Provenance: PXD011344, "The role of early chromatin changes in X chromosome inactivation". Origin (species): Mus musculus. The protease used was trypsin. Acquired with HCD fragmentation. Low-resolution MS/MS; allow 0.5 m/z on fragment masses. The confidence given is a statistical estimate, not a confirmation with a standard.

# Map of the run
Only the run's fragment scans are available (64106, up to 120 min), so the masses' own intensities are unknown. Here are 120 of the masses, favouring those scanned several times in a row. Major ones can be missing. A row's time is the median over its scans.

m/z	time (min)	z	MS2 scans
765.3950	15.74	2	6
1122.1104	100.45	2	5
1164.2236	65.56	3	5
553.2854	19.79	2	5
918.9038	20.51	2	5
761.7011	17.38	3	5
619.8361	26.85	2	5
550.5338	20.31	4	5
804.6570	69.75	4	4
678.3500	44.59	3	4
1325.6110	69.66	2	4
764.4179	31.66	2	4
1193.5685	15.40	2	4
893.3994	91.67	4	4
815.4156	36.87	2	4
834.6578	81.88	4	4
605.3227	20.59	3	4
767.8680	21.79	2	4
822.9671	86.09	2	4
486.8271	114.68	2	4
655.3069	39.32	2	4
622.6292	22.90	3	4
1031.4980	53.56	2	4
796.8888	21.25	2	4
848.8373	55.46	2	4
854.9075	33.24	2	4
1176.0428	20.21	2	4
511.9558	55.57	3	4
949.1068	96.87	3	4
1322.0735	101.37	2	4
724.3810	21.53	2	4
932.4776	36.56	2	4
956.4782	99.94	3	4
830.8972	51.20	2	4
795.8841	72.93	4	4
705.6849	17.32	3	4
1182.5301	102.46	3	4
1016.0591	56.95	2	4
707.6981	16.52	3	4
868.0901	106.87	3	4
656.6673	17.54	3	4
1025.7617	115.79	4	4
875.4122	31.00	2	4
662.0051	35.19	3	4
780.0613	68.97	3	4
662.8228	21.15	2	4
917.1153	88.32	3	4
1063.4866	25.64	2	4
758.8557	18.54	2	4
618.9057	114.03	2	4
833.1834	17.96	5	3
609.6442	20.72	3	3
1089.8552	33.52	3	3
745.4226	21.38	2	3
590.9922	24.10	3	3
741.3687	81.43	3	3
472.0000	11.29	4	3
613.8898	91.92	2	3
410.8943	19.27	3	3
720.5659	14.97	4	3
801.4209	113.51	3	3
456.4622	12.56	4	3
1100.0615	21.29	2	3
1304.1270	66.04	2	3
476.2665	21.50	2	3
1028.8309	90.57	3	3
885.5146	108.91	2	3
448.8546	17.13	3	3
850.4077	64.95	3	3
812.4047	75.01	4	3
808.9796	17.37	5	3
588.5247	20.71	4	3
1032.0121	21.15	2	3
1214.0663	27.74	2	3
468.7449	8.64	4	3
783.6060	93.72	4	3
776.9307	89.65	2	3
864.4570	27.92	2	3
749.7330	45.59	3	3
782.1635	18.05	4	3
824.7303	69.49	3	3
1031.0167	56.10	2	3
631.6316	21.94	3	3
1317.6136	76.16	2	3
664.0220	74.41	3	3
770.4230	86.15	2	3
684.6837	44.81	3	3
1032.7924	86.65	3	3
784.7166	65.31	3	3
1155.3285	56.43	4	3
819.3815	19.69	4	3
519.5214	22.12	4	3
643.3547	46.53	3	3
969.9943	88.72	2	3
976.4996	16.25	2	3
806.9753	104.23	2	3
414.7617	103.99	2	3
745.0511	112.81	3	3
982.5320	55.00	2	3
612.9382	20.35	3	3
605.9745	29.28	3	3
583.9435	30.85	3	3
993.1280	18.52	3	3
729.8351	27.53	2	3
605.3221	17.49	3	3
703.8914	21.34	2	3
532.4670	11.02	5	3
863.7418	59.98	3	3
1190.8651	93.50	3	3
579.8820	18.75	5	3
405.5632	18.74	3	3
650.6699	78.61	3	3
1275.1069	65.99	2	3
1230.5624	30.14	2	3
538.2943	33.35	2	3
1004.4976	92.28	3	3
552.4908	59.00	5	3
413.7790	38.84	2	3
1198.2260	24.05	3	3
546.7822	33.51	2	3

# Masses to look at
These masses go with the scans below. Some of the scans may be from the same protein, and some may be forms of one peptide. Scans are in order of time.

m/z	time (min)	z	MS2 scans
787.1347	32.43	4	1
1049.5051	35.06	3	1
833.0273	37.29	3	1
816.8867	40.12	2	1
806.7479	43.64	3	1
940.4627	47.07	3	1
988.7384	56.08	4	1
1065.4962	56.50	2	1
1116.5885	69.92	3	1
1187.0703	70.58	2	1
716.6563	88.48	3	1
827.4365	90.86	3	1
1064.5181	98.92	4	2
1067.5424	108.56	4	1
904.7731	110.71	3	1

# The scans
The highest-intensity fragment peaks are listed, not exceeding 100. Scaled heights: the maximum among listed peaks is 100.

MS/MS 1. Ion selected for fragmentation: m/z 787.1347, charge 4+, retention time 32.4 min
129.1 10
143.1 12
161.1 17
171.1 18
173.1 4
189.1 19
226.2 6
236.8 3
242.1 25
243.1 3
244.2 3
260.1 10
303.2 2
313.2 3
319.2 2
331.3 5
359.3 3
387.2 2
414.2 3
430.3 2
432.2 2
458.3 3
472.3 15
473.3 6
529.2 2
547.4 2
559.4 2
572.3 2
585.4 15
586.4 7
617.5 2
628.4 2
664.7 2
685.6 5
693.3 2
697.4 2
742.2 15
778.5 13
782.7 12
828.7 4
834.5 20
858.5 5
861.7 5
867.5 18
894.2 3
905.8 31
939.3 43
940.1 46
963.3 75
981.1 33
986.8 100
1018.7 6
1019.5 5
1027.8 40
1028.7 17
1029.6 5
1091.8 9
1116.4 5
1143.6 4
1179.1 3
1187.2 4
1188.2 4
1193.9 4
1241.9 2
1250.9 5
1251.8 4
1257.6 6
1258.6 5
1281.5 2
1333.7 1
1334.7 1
Sequences that fit:
  STAATDVNGFKPSGSENPKNNGNSADLPLSR (99%)
Source protein: OTU domain-containing protein 4 (Otud4, B2RRE7)
Fragment matches:
- a2+, 161.1
- b2-H2O+, 171.1
- b2+, 189.1
- y4++, 236.8
- b3-H2O+, 242.1
- b3+, 260.1
- a4+, 303.2
- b4-H2O+, 313.2
- b4+, 331.3
- b5-H2O+, 414.2
- b5+, 432.2
- y4+, 472.3
- y4+ 13C, 473.3
- b6-H2O+, 529.2
- b6+, 547.4
- y5+, 585.4
- y5+ 13C, 586.4
- b7-H2O+, 628.4
- y13++, 693.3
- y14++ or b8-H2O+, 742.2
- parent-H2O++++, 782.7
- y24+++, 834.5
- y8+, 858.5
- y25+++, 867.5
- y26+++, 905.8
- y27+++, 939.3
- y29+++, 986.8
- y20++, 1027.8
- y21++, 1091.8
- y11+, 1143.6
- b24-H2O++, 1179.1
- y23++, 1193.9
- y24++, 1250.9
- y12+, 1257.6
- b14+, 1333.7
- b14+ 13C, 1334.7

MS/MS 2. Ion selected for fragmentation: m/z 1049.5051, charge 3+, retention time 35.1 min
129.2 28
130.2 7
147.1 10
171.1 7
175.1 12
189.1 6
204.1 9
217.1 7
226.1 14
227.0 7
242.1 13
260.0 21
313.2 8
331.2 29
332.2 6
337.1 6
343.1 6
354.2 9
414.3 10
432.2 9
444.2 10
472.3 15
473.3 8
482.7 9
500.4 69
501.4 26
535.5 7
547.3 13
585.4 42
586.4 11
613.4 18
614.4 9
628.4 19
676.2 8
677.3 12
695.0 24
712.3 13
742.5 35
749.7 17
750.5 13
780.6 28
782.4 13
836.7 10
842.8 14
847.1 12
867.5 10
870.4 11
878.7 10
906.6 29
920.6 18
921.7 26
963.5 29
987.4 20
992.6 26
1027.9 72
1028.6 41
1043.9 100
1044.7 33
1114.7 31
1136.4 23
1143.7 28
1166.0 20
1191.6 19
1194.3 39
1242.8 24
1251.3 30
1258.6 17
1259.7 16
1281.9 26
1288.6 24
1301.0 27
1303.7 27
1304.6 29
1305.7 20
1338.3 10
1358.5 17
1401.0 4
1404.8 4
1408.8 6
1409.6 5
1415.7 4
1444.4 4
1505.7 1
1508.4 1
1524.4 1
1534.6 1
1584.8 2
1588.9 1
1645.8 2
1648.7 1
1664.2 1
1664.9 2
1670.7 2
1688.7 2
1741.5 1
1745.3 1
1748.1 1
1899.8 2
Compared with scan 1, this peptide measures about 0.98 Da heavier. Recurring here: that scan's b6+, y4+, y5+, y11+, y20++, y23++, y24++ and y25+++.
Sequences that fit:
  STAATDVNGFKPSGSENPKN(deam)NGNSADLPLSR (75%)
  STAATDVNGFKPSGSENPKNN(deam)GNSADLPLSR (15%)
Positional isomers that this scan does not fully resolve.
Source protein: OTU domain-containing protein 4 (Otud4, B2RRE7)
Fragment matches, assuming the first:
- b2-H2O+, 171.1
- y1+, 175.1
- b2+, 189.1
- b3-H2O+, 242.1
- b3+, 260.0
- b4-H2O+, 313.2
- b4+, 331.2
- b5-H2O+, 414.3
- b5+, 432.2
- y4+, 472.3
- b6+, 547.3
- y5+, 585.4
- y5+ 13C, 586.4
- b7-H2O+, 628.4
- y14++ or b8-H2O+, 742.5
- y25+++, 867.5
- y28+++, 963.5
- y20++, 1027.9
- parent-H2O+++, 1043.9
- y11+, 1143.7
- y22++, 1166.0
- y23++, 1194.3
- y24++, 1251.3
- y12+, 1258.6
- y12+ 13C, 1259.7
- b26++, 1281.9
- y25++, 1301.0
- b27++, 1338.3
- y26++, 1358.5
- y27++, 1408.8
- y28++, 1444.4

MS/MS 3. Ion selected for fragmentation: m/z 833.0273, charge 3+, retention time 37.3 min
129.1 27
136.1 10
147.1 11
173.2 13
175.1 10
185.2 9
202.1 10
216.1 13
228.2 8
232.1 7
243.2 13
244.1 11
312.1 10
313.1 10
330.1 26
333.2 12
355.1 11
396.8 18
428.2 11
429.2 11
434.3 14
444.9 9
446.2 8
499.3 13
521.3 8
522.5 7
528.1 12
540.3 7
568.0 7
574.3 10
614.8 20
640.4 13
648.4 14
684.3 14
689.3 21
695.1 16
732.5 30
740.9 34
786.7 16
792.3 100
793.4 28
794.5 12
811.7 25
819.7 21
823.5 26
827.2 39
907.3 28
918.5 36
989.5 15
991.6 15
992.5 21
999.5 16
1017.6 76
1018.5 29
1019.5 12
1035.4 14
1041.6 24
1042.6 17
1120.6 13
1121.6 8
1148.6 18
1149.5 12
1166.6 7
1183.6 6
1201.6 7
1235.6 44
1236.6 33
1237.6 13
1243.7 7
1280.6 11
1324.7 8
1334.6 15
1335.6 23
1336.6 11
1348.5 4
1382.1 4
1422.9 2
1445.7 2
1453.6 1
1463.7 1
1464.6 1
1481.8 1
Sequences that fit:
  SQVSHTDYVPSFNQDPSSCGEGR (99%)
Source protein: U5 small nuclear ribonucleoprotein TSSC4 (Tssc4, Q9JHE7)
Fragment matches:
- imm. Y, 136.1
- y1+, 175.1
- b2+, 216.1
- y2+, 232.1
- y8++, 396.8
- y5+, 521.3
- b6+, 640.4
- y7+, 695.1
- y14++, 740.9
- y8+, 792.3
- y8+ 13C, 793.4
- parent-H2O+++, 827.2
- y9+, 907.3
- b8+, 918.5
- b9-H2O+, 999.5
- b9+, 1017.6
- b9+ 13C, 1018.5
- y10+, 1035.4
- b11-H2O+, 1183.6
- b11+, 1201.6
- b12+, 1348.5

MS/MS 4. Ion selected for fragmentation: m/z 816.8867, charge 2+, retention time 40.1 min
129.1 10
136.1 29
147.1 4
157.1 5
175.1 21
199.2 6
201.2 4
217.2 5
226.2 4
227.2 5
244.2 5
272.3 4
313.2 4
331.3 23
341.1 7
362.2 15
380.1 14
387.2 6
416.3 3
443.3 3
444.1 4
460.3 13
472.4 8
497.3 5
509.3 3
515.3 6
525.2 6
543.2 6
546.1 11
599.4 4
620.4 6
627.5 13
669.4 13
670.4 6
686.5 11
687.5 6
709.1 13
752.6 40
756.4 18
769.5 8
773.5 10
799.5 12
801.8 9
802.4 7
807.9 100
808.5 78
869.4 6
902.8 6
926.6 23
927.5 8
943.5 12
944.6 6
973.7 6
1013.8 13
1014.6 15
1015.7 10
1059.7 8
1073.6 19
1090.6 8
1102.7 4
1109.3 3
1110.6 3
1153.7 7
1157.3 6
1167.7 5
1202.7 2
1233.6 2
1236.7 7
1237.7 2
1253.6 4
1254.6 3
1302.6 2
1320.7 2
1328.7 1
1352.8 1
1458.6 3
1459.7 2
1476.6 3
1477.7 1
Sequences that fit:
  ESYYFGLSPEERR (99%)
Source protein: OTU domain-containing protein 4 (Otud4, B2RRE7)
Fragment matches:
- imm. Y, 136.1
- y1+, 175.1
- b2-H2O+, 199.2
- b2+, 217.2
- y2-H2O+, 313.2
- y2+, 331.3
- b3-H2O+, 362.2
- b3+, 380.1
- y6++, 387.2
- y3-NH3+, 443.3
- y3+, 460.3
- y8++, 472.4
- a4+, 515.3
- b4-H2O+, 525.2
- b4+, 543.2
- y9++, 546.1
- y10++, 627.5
- y5-NH3+, 669.4
- y5-NH3+ 13C, 670.4
- y5+, 686.5
- y5+ 13C, 687.5
- y11++, 709.1
- y12++, 752.6
- y6-NH3+, 756.4
- y6+, 773.5
- parent-H2O++, 807.9
- y7-NH3+, 869.4
- y8-NH3+, 926.6
- y8-NH3+ 13C, 927.5
- y8+, 943.5
- y8+ 13C, 944.6
- y9-NH3+, 1073.6
- y9+, 1090.6
- y10-NH3+, 1236.7
- y10-NH3+ 13C, 1237.7
- y10+, 1253.6
- y10+ 13C, 1254.6
- b11+, 1302.6
- b12+, 1458.6
- b12+ 13C, 1459.7

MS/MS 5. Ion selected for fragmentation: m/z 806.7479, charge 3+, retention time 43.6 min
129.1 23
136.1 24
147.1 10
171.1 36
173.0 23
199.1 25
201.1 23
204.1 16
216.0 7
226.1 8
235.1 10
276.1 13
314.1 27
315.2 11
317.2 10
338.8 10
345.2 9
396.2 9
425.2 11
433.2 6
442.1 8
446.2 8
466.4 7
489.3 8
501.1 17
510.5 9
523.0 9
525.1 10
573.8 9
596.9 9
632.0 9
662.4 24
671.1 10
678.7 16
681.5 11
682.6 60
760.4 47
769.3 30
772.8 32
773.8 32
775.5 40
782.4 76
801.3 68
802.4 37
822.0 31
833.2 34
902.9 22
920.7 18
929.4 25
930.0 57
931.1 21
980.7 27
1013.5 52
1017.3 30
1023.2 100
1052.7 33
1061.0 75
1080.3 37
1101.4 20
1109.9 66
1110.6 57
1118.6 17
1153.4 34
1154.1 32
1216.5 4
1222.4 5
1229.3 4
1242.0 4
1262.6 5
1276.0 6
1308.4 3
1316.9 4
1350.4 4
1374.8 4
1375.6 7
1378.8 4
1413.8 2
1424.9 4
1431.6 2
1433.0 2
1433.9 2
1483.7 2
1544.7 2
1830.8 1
Sequences that fit:
  LSNADIHGVHSENGLVLSEELGK (99%)
Source protein: OTU domain-containing protein 4 (Otud4, B2RRE7)
Fragment matches:
- y1-H2O+, 129.1
- y1+, 147.1
- a2+, 173.0
- b2+, 201.1
- y2+, 204.1
- y3+, 317.2
- y4+, 446.2
- b5+, 501.1
- b10++ or y10++, 523.0
- y6+, 662.4
- y22+++, 769.3
- b15++, 772.8
- y7+, 775.5
- y17++, 902.9
- y19++, 1017.3
- y20++, 1052.7
- y21++, 1109.9
- y22++, 1153.4
- b14+, 1431.6
- b15+, 1544.7

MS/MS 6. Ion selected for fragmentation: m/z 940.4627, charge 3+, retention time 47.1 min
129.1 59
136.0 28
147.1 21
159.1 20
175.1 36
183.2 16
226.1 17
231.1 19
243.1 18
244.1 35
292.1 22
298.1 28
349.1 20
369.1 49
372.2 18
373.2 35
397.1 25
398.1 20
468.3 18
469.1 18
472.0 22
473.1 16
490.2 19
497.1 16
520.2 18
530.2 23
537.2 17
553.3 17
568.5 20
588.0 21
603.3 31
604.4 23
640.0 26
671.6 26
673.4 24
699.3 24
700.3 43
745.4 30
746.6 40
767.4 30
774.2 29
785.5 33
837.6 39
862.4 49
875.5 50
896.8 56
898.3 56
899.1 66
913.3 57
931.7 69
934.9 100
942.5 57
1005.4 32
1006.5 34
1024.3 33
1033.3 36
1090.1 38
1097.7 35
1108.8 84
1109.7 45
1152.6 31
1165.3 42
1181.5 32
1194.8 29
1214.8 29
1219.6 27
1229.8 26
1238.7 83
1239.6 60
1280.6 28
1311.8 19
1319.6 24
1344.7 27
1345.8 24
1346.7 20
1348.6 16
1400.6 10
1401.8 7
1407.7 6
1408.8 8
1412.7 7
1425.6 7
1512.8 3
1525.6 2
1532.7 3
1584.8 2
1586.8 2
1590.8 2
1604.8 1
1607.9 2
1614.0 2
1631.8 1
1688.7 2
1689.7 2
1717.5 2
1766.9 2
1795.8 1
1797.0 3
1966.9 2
Sequences that fit:
  KDFVIYQEPNVSPSHVTENNFPEK via the M+1 peak (75%)
  other (25%)
Source protein: OTU domain-containing protein 4 (Otud4, B2RRE7), if the peptide is right
Fragment matches:
- y1-H2O+, 129.1
- imm. Y, 136.0
- y1+, 147.1
- b2-H2O+, 226.1
- b2+, 244.1
- y3+, 373.2
- b4+, 490.2
- y4+, 520.2
- b5+, 603.3
- y12++, 700.3
- b20+++, 767.4
- b15-H2O++, 862.4
- y16++, 898.3
- b8-NH3+, 1006.5
- y19++, 1108.8
- y20++, 1165.3
- y14+, 1584.8
- b14-H2O+, 1586.8
- b14+, 1604.8
- y16+, 1795.8

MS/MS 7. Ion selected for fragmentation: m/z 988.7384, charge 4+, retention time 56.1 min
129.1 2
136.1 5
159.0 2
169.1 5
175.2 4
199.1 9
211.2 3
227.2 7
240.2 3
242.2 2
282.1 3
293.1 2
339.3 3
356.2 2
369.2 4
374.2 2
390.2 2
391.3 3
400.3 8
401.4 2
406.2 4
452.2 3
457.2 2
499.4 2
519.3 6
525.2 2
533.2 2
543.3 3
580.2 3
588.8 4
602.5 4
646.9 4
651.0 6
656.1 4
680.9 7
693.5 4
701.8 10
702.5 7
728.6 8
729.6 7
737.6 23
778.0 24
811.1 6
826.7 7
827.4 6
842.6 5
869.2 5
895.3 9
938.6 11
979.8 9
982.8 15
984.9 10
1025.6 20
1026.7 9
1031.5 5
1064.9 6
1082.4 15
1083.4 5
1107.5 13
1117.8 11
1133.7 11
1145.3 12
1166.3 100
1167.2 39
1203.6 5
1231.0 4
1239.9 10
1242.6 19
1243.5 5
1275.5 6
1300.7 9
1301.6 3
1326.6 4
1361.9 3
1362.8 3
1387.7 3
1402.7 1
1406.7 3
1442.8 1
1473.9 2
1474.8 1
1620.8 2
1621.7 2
Sequences that fit:
  LLYEIQNRDEQAFPALSSSSVSQSPSQNSNACVPRK via the M+1 peak (80%)
  LLYEIQNRDEQAFPALSSSSVSQ(deam)SPSQNSNACVPRK (5%)
  other (15%)
The 1 Da shift has two readings: isotope or deamidation.
Source protein: OTU domain-containing protein 4 (Otud4, B2RRE7)
Fragment matches, assuming the first:
- y1-H2O+, 129.1
- imm. Y, 136.1
- a2+, 199.1
- b2+, 227.2
- b3+, 390.2
- y3+, 400.3
- y3+ 13C, 401.4
- y4+, 499.4
- b4+, 519.3
- y12++, 651.0
- b11++, 701.8
- b12++, 737.6
- y23+++, 778.0
- b13++, 811.1
- b15++ or y17++, 895.3
- y18++, 938.6
- y20++, 1025.6
- y21++ or b19++, 1082.4
- y31+++, 1107.5
- y22++, 1117.8
- y32+++ or b9+, 1145.3
- y23++, 1166.3
- y11+, 1203.6
- y24++, 1239.9
- y34+++, 1242.6
- y12+, 1300.7
- y12+ 13C, 1301.6
- y13+, 1387.7
- b11+, 1402.7
- b13+, 1620.8
- b13+ 13C, 1621.7

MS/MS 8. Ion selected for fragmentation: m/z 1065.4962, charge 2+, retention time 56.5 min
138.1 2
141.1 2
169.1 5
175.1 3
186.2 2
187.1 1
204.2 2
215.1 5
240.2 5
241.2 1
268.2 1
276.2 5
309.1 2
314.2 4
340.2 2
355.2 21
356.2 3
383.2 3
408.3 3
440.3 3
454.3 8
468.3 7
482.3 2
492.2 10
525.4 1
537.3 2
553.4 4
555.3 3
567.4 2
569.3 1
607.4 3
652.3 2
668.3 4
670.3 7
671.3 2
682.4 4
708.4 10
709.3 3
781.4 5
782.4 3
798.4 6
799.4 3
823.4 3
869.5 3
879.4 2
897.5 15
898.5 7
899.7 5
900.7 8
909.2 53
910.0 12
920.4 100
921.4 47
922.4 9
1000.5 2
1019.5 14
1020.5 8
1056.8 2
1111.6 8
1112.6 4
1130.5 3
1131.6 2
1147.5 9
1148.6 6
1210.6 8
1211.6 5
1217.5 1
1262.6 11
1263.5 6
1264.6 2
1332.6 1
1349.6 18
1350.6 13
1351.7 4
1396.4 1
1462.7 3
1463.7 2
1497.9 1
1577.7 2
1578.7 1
Sequences that fit:
  VDVPAADLSDQVPDTDSETR (99%)
Source protein: Complement C3 (C3, P01027)
Fragment matches:
- y1+, 175.1
- b2+, 215.1
- y2+, 276.2
- b3+, 314.2
- a4+, 383.2
- a5+, 454.3
- b5+, 482.3
- y4+, 492.2
- b6+, 553.4
- y5+, 607.4
- b7+, 668.3
- y6+, 708.4
- y6+ 13C, 709.3
- b8+, 781.4
- b8+ 13C, 782.4
- y7+, 823.4
- y17++, 909.2
- y8+, 920.4
- y8+ 13C, 921.4
- y9+, 1019.5
- y9+ 13C, 1020.5
- b11+, 1111.6
- b11+ 13C, 1112.6
- y10-NH3+, 1130.5
- y10-NH3+ 13C, 1131.6
- y10+, 1147.5
- y10+ 13C, 1148.6
- b12+, 1210.6
- b12+ 13C, 1211.6
- y11+, 1262.6
- y11+ 13C, 1263.5
- y12+, 1349.6
- y12+ 13C, 1350.6
- y13+, 1462.7
- y13+ 13C, 1463.7

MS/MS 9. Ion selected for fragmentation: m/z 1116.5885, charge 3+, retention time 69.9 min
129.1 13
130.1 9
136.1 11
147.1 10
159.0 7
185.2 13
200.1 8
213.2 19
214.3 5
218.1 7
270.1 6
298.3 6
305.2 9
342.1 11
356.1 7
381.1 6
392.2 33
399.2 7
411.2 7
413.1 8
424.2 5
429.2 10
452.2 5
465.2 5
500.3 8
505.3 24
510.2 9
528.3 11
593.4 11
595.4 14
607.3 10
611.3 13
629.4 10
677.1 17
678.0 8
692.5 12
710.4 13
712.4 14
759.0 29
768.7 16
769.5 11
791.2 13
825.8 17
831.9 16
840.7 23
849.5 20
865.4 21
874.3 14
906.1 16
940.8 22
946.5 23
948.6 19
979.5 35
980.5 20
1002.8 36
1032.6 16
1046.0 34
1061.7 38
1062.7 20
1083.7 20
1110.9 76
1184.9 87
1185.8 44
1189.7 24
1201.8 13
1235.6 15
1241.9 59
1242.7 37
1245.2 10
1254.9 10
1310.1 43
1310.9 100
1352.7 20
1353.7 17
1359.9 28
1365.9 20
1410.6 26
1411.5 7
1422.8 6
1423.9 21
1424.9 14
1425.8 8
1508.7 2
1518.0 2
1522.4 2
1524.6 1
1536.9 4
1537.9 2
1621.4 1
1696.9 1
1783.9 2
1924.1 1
Sequences that fit:
  VLESVTVHNPENQSYLIAYKDSQLIISSAK via the M+1 peak (40%)
  VLESVTVHN(deam)PENQSYLIAYKDSQLIISSAK (15%)
  VLESVTVHNPEN(deam)QSYLIAYKDSQLIISSAK (15%)
  VLESVTVHNPENQ(deam)SYLIAYKDSQLIISSAK (15%)
  other (15%)
Source protein: Wings apart-like protein homolog (Wapl, Q65Z40)
Fragment matches, assuming the first:
- y1-H2O+, 129.1
- imm. Y, 136.1
- y1+, 147.1
- a2+, 185.2
- y2-H2O+, 200.1
- b2+, 213.2
- y2+, 218.1
- y3+, 305.2
- b3+, 342.1
- y4+, 392.2
- b4-H2O+, 411.2
- b4+, 429.2
- a5+, 500.3
- y5+, 505.3
- b5-H2O+, 510.2
- b5+, 528.3
- y11++, 595.4
- b6-H2O+, 611.3
- b6+, 629.4
- y12++ or y18+++, 677.1
- b7-H2O+, 710.4
- y13++, 712.4
- y15++, 825.8
- b15++, 849.5
- b8+, 865.4
- b16++, 906.1
- y25+++, 940.8
- y9+, 946.5
- b25+++, 948.6
- b9+, 979.5
- b9+ 13C, 980.5
- y27+++, 1002.8
- y28+++, 1046.0
- y10+, 1061.7
- y10+ 13C, 1062.7
- y21++, 1184.9
- y11+, 1189.7
- b22-H2O++, 1235.6
- y22++, 1241.9
- y23++, 1310.1
- y12+, 1352.7
- y12+ 13C, 1353.7
- y24++, 1359.9
- y25++, 1410.6
- y13+, 1423.9
- y13+ 13C, 1424.9
- y14+, 1536.9
- y14+ 13C, 1537.9
- b17+, 1924.1

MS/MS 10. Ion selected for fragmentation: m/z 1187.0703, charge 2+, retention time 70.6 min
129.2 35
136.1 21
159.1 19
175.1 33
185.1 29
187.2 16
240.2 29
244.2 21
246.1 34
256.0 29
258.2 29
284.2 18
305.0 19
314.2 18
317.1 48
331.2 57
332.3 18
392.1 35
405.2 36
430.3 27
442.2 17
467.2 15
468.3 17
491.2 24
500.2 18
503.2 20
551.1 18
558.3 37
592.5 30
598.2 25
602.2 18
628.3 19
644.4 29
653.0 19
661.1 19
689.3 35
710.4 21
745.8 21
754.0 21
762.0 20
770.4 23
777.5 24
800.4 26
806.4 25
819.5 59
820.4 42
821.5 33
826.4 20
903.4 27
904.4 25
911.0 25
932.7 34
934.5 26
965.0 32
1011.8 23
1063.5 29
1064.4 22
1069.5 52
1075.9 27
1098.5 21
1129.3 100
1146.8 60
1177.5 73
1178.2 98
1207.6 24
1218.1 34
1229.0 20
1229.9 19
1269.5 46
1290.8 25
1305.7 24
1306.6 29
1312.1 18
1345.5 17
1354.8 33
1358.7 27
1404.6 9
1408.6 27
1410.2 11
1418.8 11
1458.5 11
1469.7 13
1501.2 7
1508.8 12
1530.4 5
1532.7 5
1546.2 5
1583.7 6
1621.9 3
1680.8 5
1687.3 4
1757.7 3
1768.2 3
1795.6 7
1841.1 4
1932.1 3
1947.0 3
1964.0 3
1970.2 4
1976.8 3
Sequences that fit: unidentified

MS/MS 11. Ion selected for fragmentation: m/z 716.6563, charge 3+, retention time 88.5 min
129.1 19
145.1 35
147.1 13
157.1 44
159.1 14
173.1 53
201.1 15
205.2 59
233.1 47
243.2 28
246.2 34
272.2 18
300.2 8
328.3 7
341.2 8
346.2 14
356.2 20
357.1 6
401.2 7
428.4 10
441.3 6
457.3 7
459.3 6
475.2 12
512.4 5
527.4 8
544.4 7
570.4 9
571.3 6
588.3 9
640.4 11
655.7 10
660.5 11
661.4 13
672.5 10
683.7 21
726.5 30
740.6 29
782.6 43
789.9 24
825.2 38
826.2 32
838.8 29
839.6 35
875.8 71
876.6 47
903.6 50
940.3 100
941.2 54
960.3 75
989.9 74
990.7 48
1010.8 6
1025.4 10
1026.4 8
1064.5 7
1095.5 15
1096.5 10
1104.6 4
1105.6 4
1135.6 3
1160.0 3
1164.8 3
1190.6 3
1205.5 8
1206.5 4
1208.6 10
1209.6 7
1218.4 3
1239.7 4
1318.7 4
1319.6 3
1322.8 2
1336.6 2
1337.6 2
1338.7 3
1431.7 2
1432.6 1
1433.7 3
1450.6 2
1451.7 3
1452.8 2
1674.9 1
Sequences that fit: no peptide assigned

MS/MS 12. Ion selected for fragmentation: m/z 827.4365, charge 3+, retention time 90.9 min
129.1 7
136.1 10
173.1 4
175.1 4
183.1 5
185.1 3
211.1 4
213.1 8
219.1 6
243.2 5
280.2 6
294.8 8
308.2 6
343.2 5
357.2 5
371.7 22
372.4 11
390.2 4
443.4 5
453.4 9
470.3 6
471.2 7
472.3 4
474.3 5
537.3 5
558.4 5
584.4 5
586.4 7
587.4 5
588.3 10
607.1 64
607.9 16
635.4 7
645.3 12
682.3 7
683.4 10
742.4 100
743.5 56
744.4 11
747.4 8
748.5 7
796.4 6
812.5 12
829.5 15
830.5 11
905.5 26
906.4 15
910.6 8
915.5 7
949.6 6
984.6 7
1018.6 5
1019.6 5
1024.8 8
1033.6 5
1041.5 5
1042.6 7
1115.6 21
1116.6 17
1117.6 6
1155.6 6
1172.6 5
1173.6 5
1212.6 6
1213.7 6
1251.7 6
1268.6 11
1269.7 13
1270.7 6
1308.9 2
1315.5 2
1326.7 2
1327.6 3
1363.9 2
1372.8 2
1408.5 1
Sequences that fit:
  FVLNQNLPDLGGPPLYPGPTGSAR (99%)
Source protein: KN motif and ankyrin repeat domain-containing protein 3 (Kank3, Q9Z1P7)
Fragment matches:
- imm. Y, 136.1
- y1+, 175.1
- a2+, 219.1
- y6++, 294.8
- y8++, 371.7
- y4+, 390.2
- y9++, 453.4
- y11++, 558.4
- b5-H2O+, 584.4
- y6+, 588.3
- y12++, 607.1
- y7+, 645.3
- b13++, 683.4
- y8+, 742.4
- y8+ 13C, 743.5
- b7-NH3+, 812.5
- b7+, 829.5
- y9+, 905.5
- y9+ 13C, 906.4
- y10+, 1018.6
- b9+, 1041.5
- y11+, 1115.6
- y11+ 13C, 1116.6
- y12+, 1212.6
- b12+, 1268.6
- y13+, 1269.7
- y13+ 13C, 1270.7
- y14+, 1326.7

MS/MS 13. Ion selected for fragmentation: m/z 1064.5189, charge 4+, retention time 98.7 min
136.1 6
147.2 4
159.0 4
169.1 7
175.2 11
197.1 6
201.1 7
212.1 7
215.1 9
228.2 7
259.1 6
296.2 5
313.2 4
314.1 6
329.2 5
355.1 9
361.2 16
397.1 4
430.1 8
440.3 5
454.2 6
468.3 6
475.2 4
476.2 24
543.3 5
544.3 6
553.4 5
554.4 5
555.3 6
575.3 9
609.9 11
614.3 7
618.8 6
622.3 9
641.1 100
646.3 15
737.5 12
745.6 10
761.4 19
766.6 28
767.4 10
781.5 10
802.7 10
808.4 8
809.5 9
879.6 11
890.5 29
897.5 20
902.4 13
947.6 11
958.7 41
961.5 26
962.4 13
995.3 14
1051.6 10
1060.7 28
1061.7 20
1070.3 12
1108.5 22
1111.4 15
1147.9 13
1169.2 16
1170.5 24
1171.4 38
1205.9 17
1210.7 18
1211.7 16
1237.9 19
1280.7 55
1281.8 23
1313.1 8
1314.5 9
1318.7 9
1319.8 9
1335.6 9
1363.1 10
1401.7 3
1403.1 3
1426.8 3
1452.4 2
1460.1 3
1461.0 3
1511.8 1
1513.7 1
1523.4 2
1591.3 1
Sequences that fit:
  VDVPAADLSDQVPDTDSETRIILQGSPVVQM(ox)AEDAVDGER via the M+1 peak (99%)
Source protein: Complement C3 (C3, P01027)
Fragment matches:
- y1+, 175.2
- b2-H2O+, 197.1
- b2+, 215.1
- b3-H2O+, 296.2
- b3+, 314.1
- y3+, 361.2
- y4+, 476.2
- b6+, 553.4
- y5+, 575.3
- y11++, 618.8
- y6+, 646.3
- y7+, 761.4
- y14++, 766.6
- b8+, 781.5
- y8+, 890.5
- y17++, 902.4
- y18++, 958.7
- y9+, 961.5
- y9+ 13C, 962.4
- y10+, 1108.5
- b11+, 1111.4
- b12+, 1210.7
- b12+ 13C, 1211.7
- y37+++, 1314.5
- b25++ or y12-NH3+, 1318.7
- y12+, 1335.6
- b27-H2O++, 1401.7
- y14-H2O+, 1513.7

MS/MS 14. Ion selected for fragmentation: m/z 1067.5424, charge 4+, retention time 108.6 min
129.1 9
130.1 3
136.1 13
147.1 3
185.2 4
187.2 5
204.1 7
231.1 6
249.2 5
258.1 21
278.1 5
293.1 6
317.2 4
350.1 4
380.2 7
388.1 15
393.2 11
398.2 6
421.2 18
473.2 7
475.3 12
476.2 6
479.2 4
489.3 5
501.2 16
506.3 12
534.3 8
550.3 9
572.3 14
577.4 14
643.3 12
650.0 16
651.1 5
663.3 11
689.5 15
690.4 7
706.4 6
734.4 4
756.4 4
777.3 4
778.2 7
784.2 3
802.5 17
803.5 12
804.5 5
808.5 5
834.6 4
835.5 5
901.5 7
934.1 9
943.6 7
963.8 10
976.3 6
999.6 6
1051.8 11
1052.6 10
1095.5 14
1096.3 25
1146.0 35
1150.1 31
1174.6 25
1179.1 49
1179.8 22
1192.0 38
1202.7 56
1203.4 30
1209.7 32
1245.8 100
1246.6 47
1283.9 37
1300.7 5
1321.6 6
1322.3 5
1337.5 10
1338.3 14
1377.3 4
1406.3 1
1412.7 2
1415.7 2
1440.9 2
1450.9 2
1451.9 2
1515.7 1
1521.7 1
Sequences that fit:
  AGEYIEASYMNLQRPYTVAIAGYALALM(ox)NKLEEPYLGK (85%)
  AGEYIEASYM(ox)NLQRPYTVAIAGYALALMNKLEEPYLGK (10%)
Positional isomers that this scan does not fully resolve.
Source protein: Complement C3 (C3, P01027)
Fragment matches, assuming the first:
- b2+, 129.1
- imm. Y, 136.1
- y1+, 147.1
- y2-NH3+, 187.2
- y2+, 204.1
- b3+, 258.1
- y3+, 317.2
- a4+, 393.2
- b4+, 421.2
- a5+, 506.3
- b5+, 534.3
- y5+, 577.4
- b6+, 663.3
- y6-NH3+, 689.5
- y6-NH3+ 13C, 690.4
- y6+, 706.4
- b7+, 734.4
- y7+, 835.5
- y17++, 963.8
- y28+++, 1051.8
- y29+++, 1095.5
- y30+++, 1150.1
- y31+++, 1179.1
- y32+++, 1202.7
- y33+++, 1245.8
- y24++, 1321.6
- y35+++ or y11+, 1337.5
- y12+, 1450.9
- y12+ 13C, 1451.9
- y13+, 1521.7

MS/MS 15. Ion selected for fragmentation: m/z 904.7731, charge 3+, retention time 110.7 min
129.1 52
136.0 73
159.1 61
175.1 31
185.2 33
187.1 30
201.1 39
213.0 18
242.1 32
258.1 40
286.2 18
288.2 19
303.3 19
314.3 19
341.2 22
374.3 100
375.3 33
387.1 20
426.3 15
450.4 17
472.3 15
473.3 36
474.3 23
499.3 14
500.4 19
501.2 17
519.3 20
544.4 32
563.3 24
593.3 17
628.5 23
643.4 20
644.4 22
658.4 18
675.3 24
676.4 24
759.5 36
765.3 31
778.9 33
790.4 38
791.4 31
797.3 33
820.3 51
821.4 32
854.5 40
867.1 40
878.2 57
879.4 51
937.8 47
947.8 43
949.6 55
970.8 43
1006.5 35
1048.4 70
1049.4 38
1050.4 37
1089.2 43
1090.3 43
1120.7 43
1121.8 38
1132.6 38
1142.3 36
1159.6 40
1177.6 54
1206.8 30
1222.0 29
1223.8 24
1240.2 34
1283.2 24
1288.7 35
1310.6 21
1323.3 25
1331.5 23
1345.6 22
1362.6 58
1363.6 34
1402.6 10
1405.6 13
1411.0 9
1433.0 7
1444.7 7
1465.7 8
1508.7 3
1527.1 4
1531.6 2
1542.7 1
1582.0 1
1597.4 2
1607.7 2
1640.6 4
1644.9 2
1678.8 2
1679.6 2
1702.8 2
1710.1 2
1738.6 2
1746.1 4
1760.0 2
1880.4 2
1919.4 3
Sequences that fit:
  AGYSALMLAALTSVGQEEEDMAVAQR via the M+1 peak (98%)
Source protein: KN motif and ankyrin repeat domain-containing protein 3 (Kank3, Q9Z1P7)
Fragment matches:
- b2+, 129.1
- imm. Y, 136.0
- y1+, 175.1
- y2-NH3+, 286.2
- y2+, 303.3
- y3+, 374.3
- y3+ 13C, 375.3
- b5+, 450.4
- y4+, 473.3
- y5+, 544.4
- b6+, 563.3
- y6-NH3+, 658.4
- y6+ or b14++, 675.3
- b7-H2O+, 676.4
- y7+, 790.4
- b10+, 949.6
- y9+, 1048.4
- y9+ 13C, 1049.4
- y10+, 1177.6
- y24-H2O++, 1283.2
- y12-NH3+, 1345.6
- y12+, 1362.6
- y12+ 13C, 1363.6
- y13-NH3+, 1444.7

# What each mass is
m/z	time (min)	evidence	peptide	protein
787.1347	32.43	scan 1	STAATDVNGFKPSGSENPKNNGNSADLPLSR	Otud4
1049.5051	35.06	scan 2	STAATDVNGFKPSGSENPKN(deam)NGNSADLPLSR (site uncertain)	Otud4
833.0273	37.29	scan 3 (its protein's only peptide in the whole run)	SQVSHTDYVPSFNQDPSSCGEGR	Tssc4 (rests on one peptide)
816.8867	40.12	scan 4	ESYYFGLSPEERR	Otud4
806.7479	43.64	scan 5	LSNADIHGVHSENGLVLSEELGK	Otud4
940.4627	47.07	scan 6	KDFVIYQEPNVSPSHVTENNFPEK via the M+1 peak (uncertain)	Otud4, if the peptide is right
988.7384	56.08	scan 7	LLYEIQNRDEQAFPALSSSSVSQSPSQNSNACVPRK via the M+1 peak (uncertain)	Otud4
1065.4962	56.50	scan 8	VDVPAADLSDQVPDTDSETR	C3
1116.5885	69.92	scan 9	VLESVTVHNPENQSYLIAYKDSQLIISSAK via the M+1 peak (modification uncertain)	Wapl
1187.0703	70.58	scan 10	unknown	-
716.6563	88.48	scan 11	unknown	-
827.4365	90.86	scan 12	FVLNQNLPDLGGPPLYPGPTGSAR	Kank3
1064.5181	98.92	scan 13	VDVPAADLSDQVPDTDSETRIILQGSPVVQM(ox)AEDAVDGER via the M+1 peak	C3
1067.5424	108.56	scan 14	AGEYIEASYMNLQRPYTVAIAGYALALM(ox)NKLEEPYLGK (site uncertain)	C3
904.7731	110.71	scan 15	AGYSALMLAALTSVGQEEEDMAVAQR via the M+1 peak	Kank3

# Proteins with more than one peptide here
- Scans 1, 2, 4, 5 and 7: 4 peptides of OTU domain-containing protein 4 (Otud4, B2RRE7). These scans cover residues 213-243, 299-321, 435-447 and 457-492 of its 1107 residues. Scan 6 may belong here too.
- Scans 8, 13 and 14: 3 peptides of Complement C3 (C3, P01027). These scans cover residues 960-999 and 1172-1209 of its 1663 residues.
- Scans 12 and 15: 2 peptides of KN motif and ankyrin repeat domain-containing protein 3 (Kank3, Q9Z1P7). These scans cover residues 4-27 and 640-665 of its 791 residues.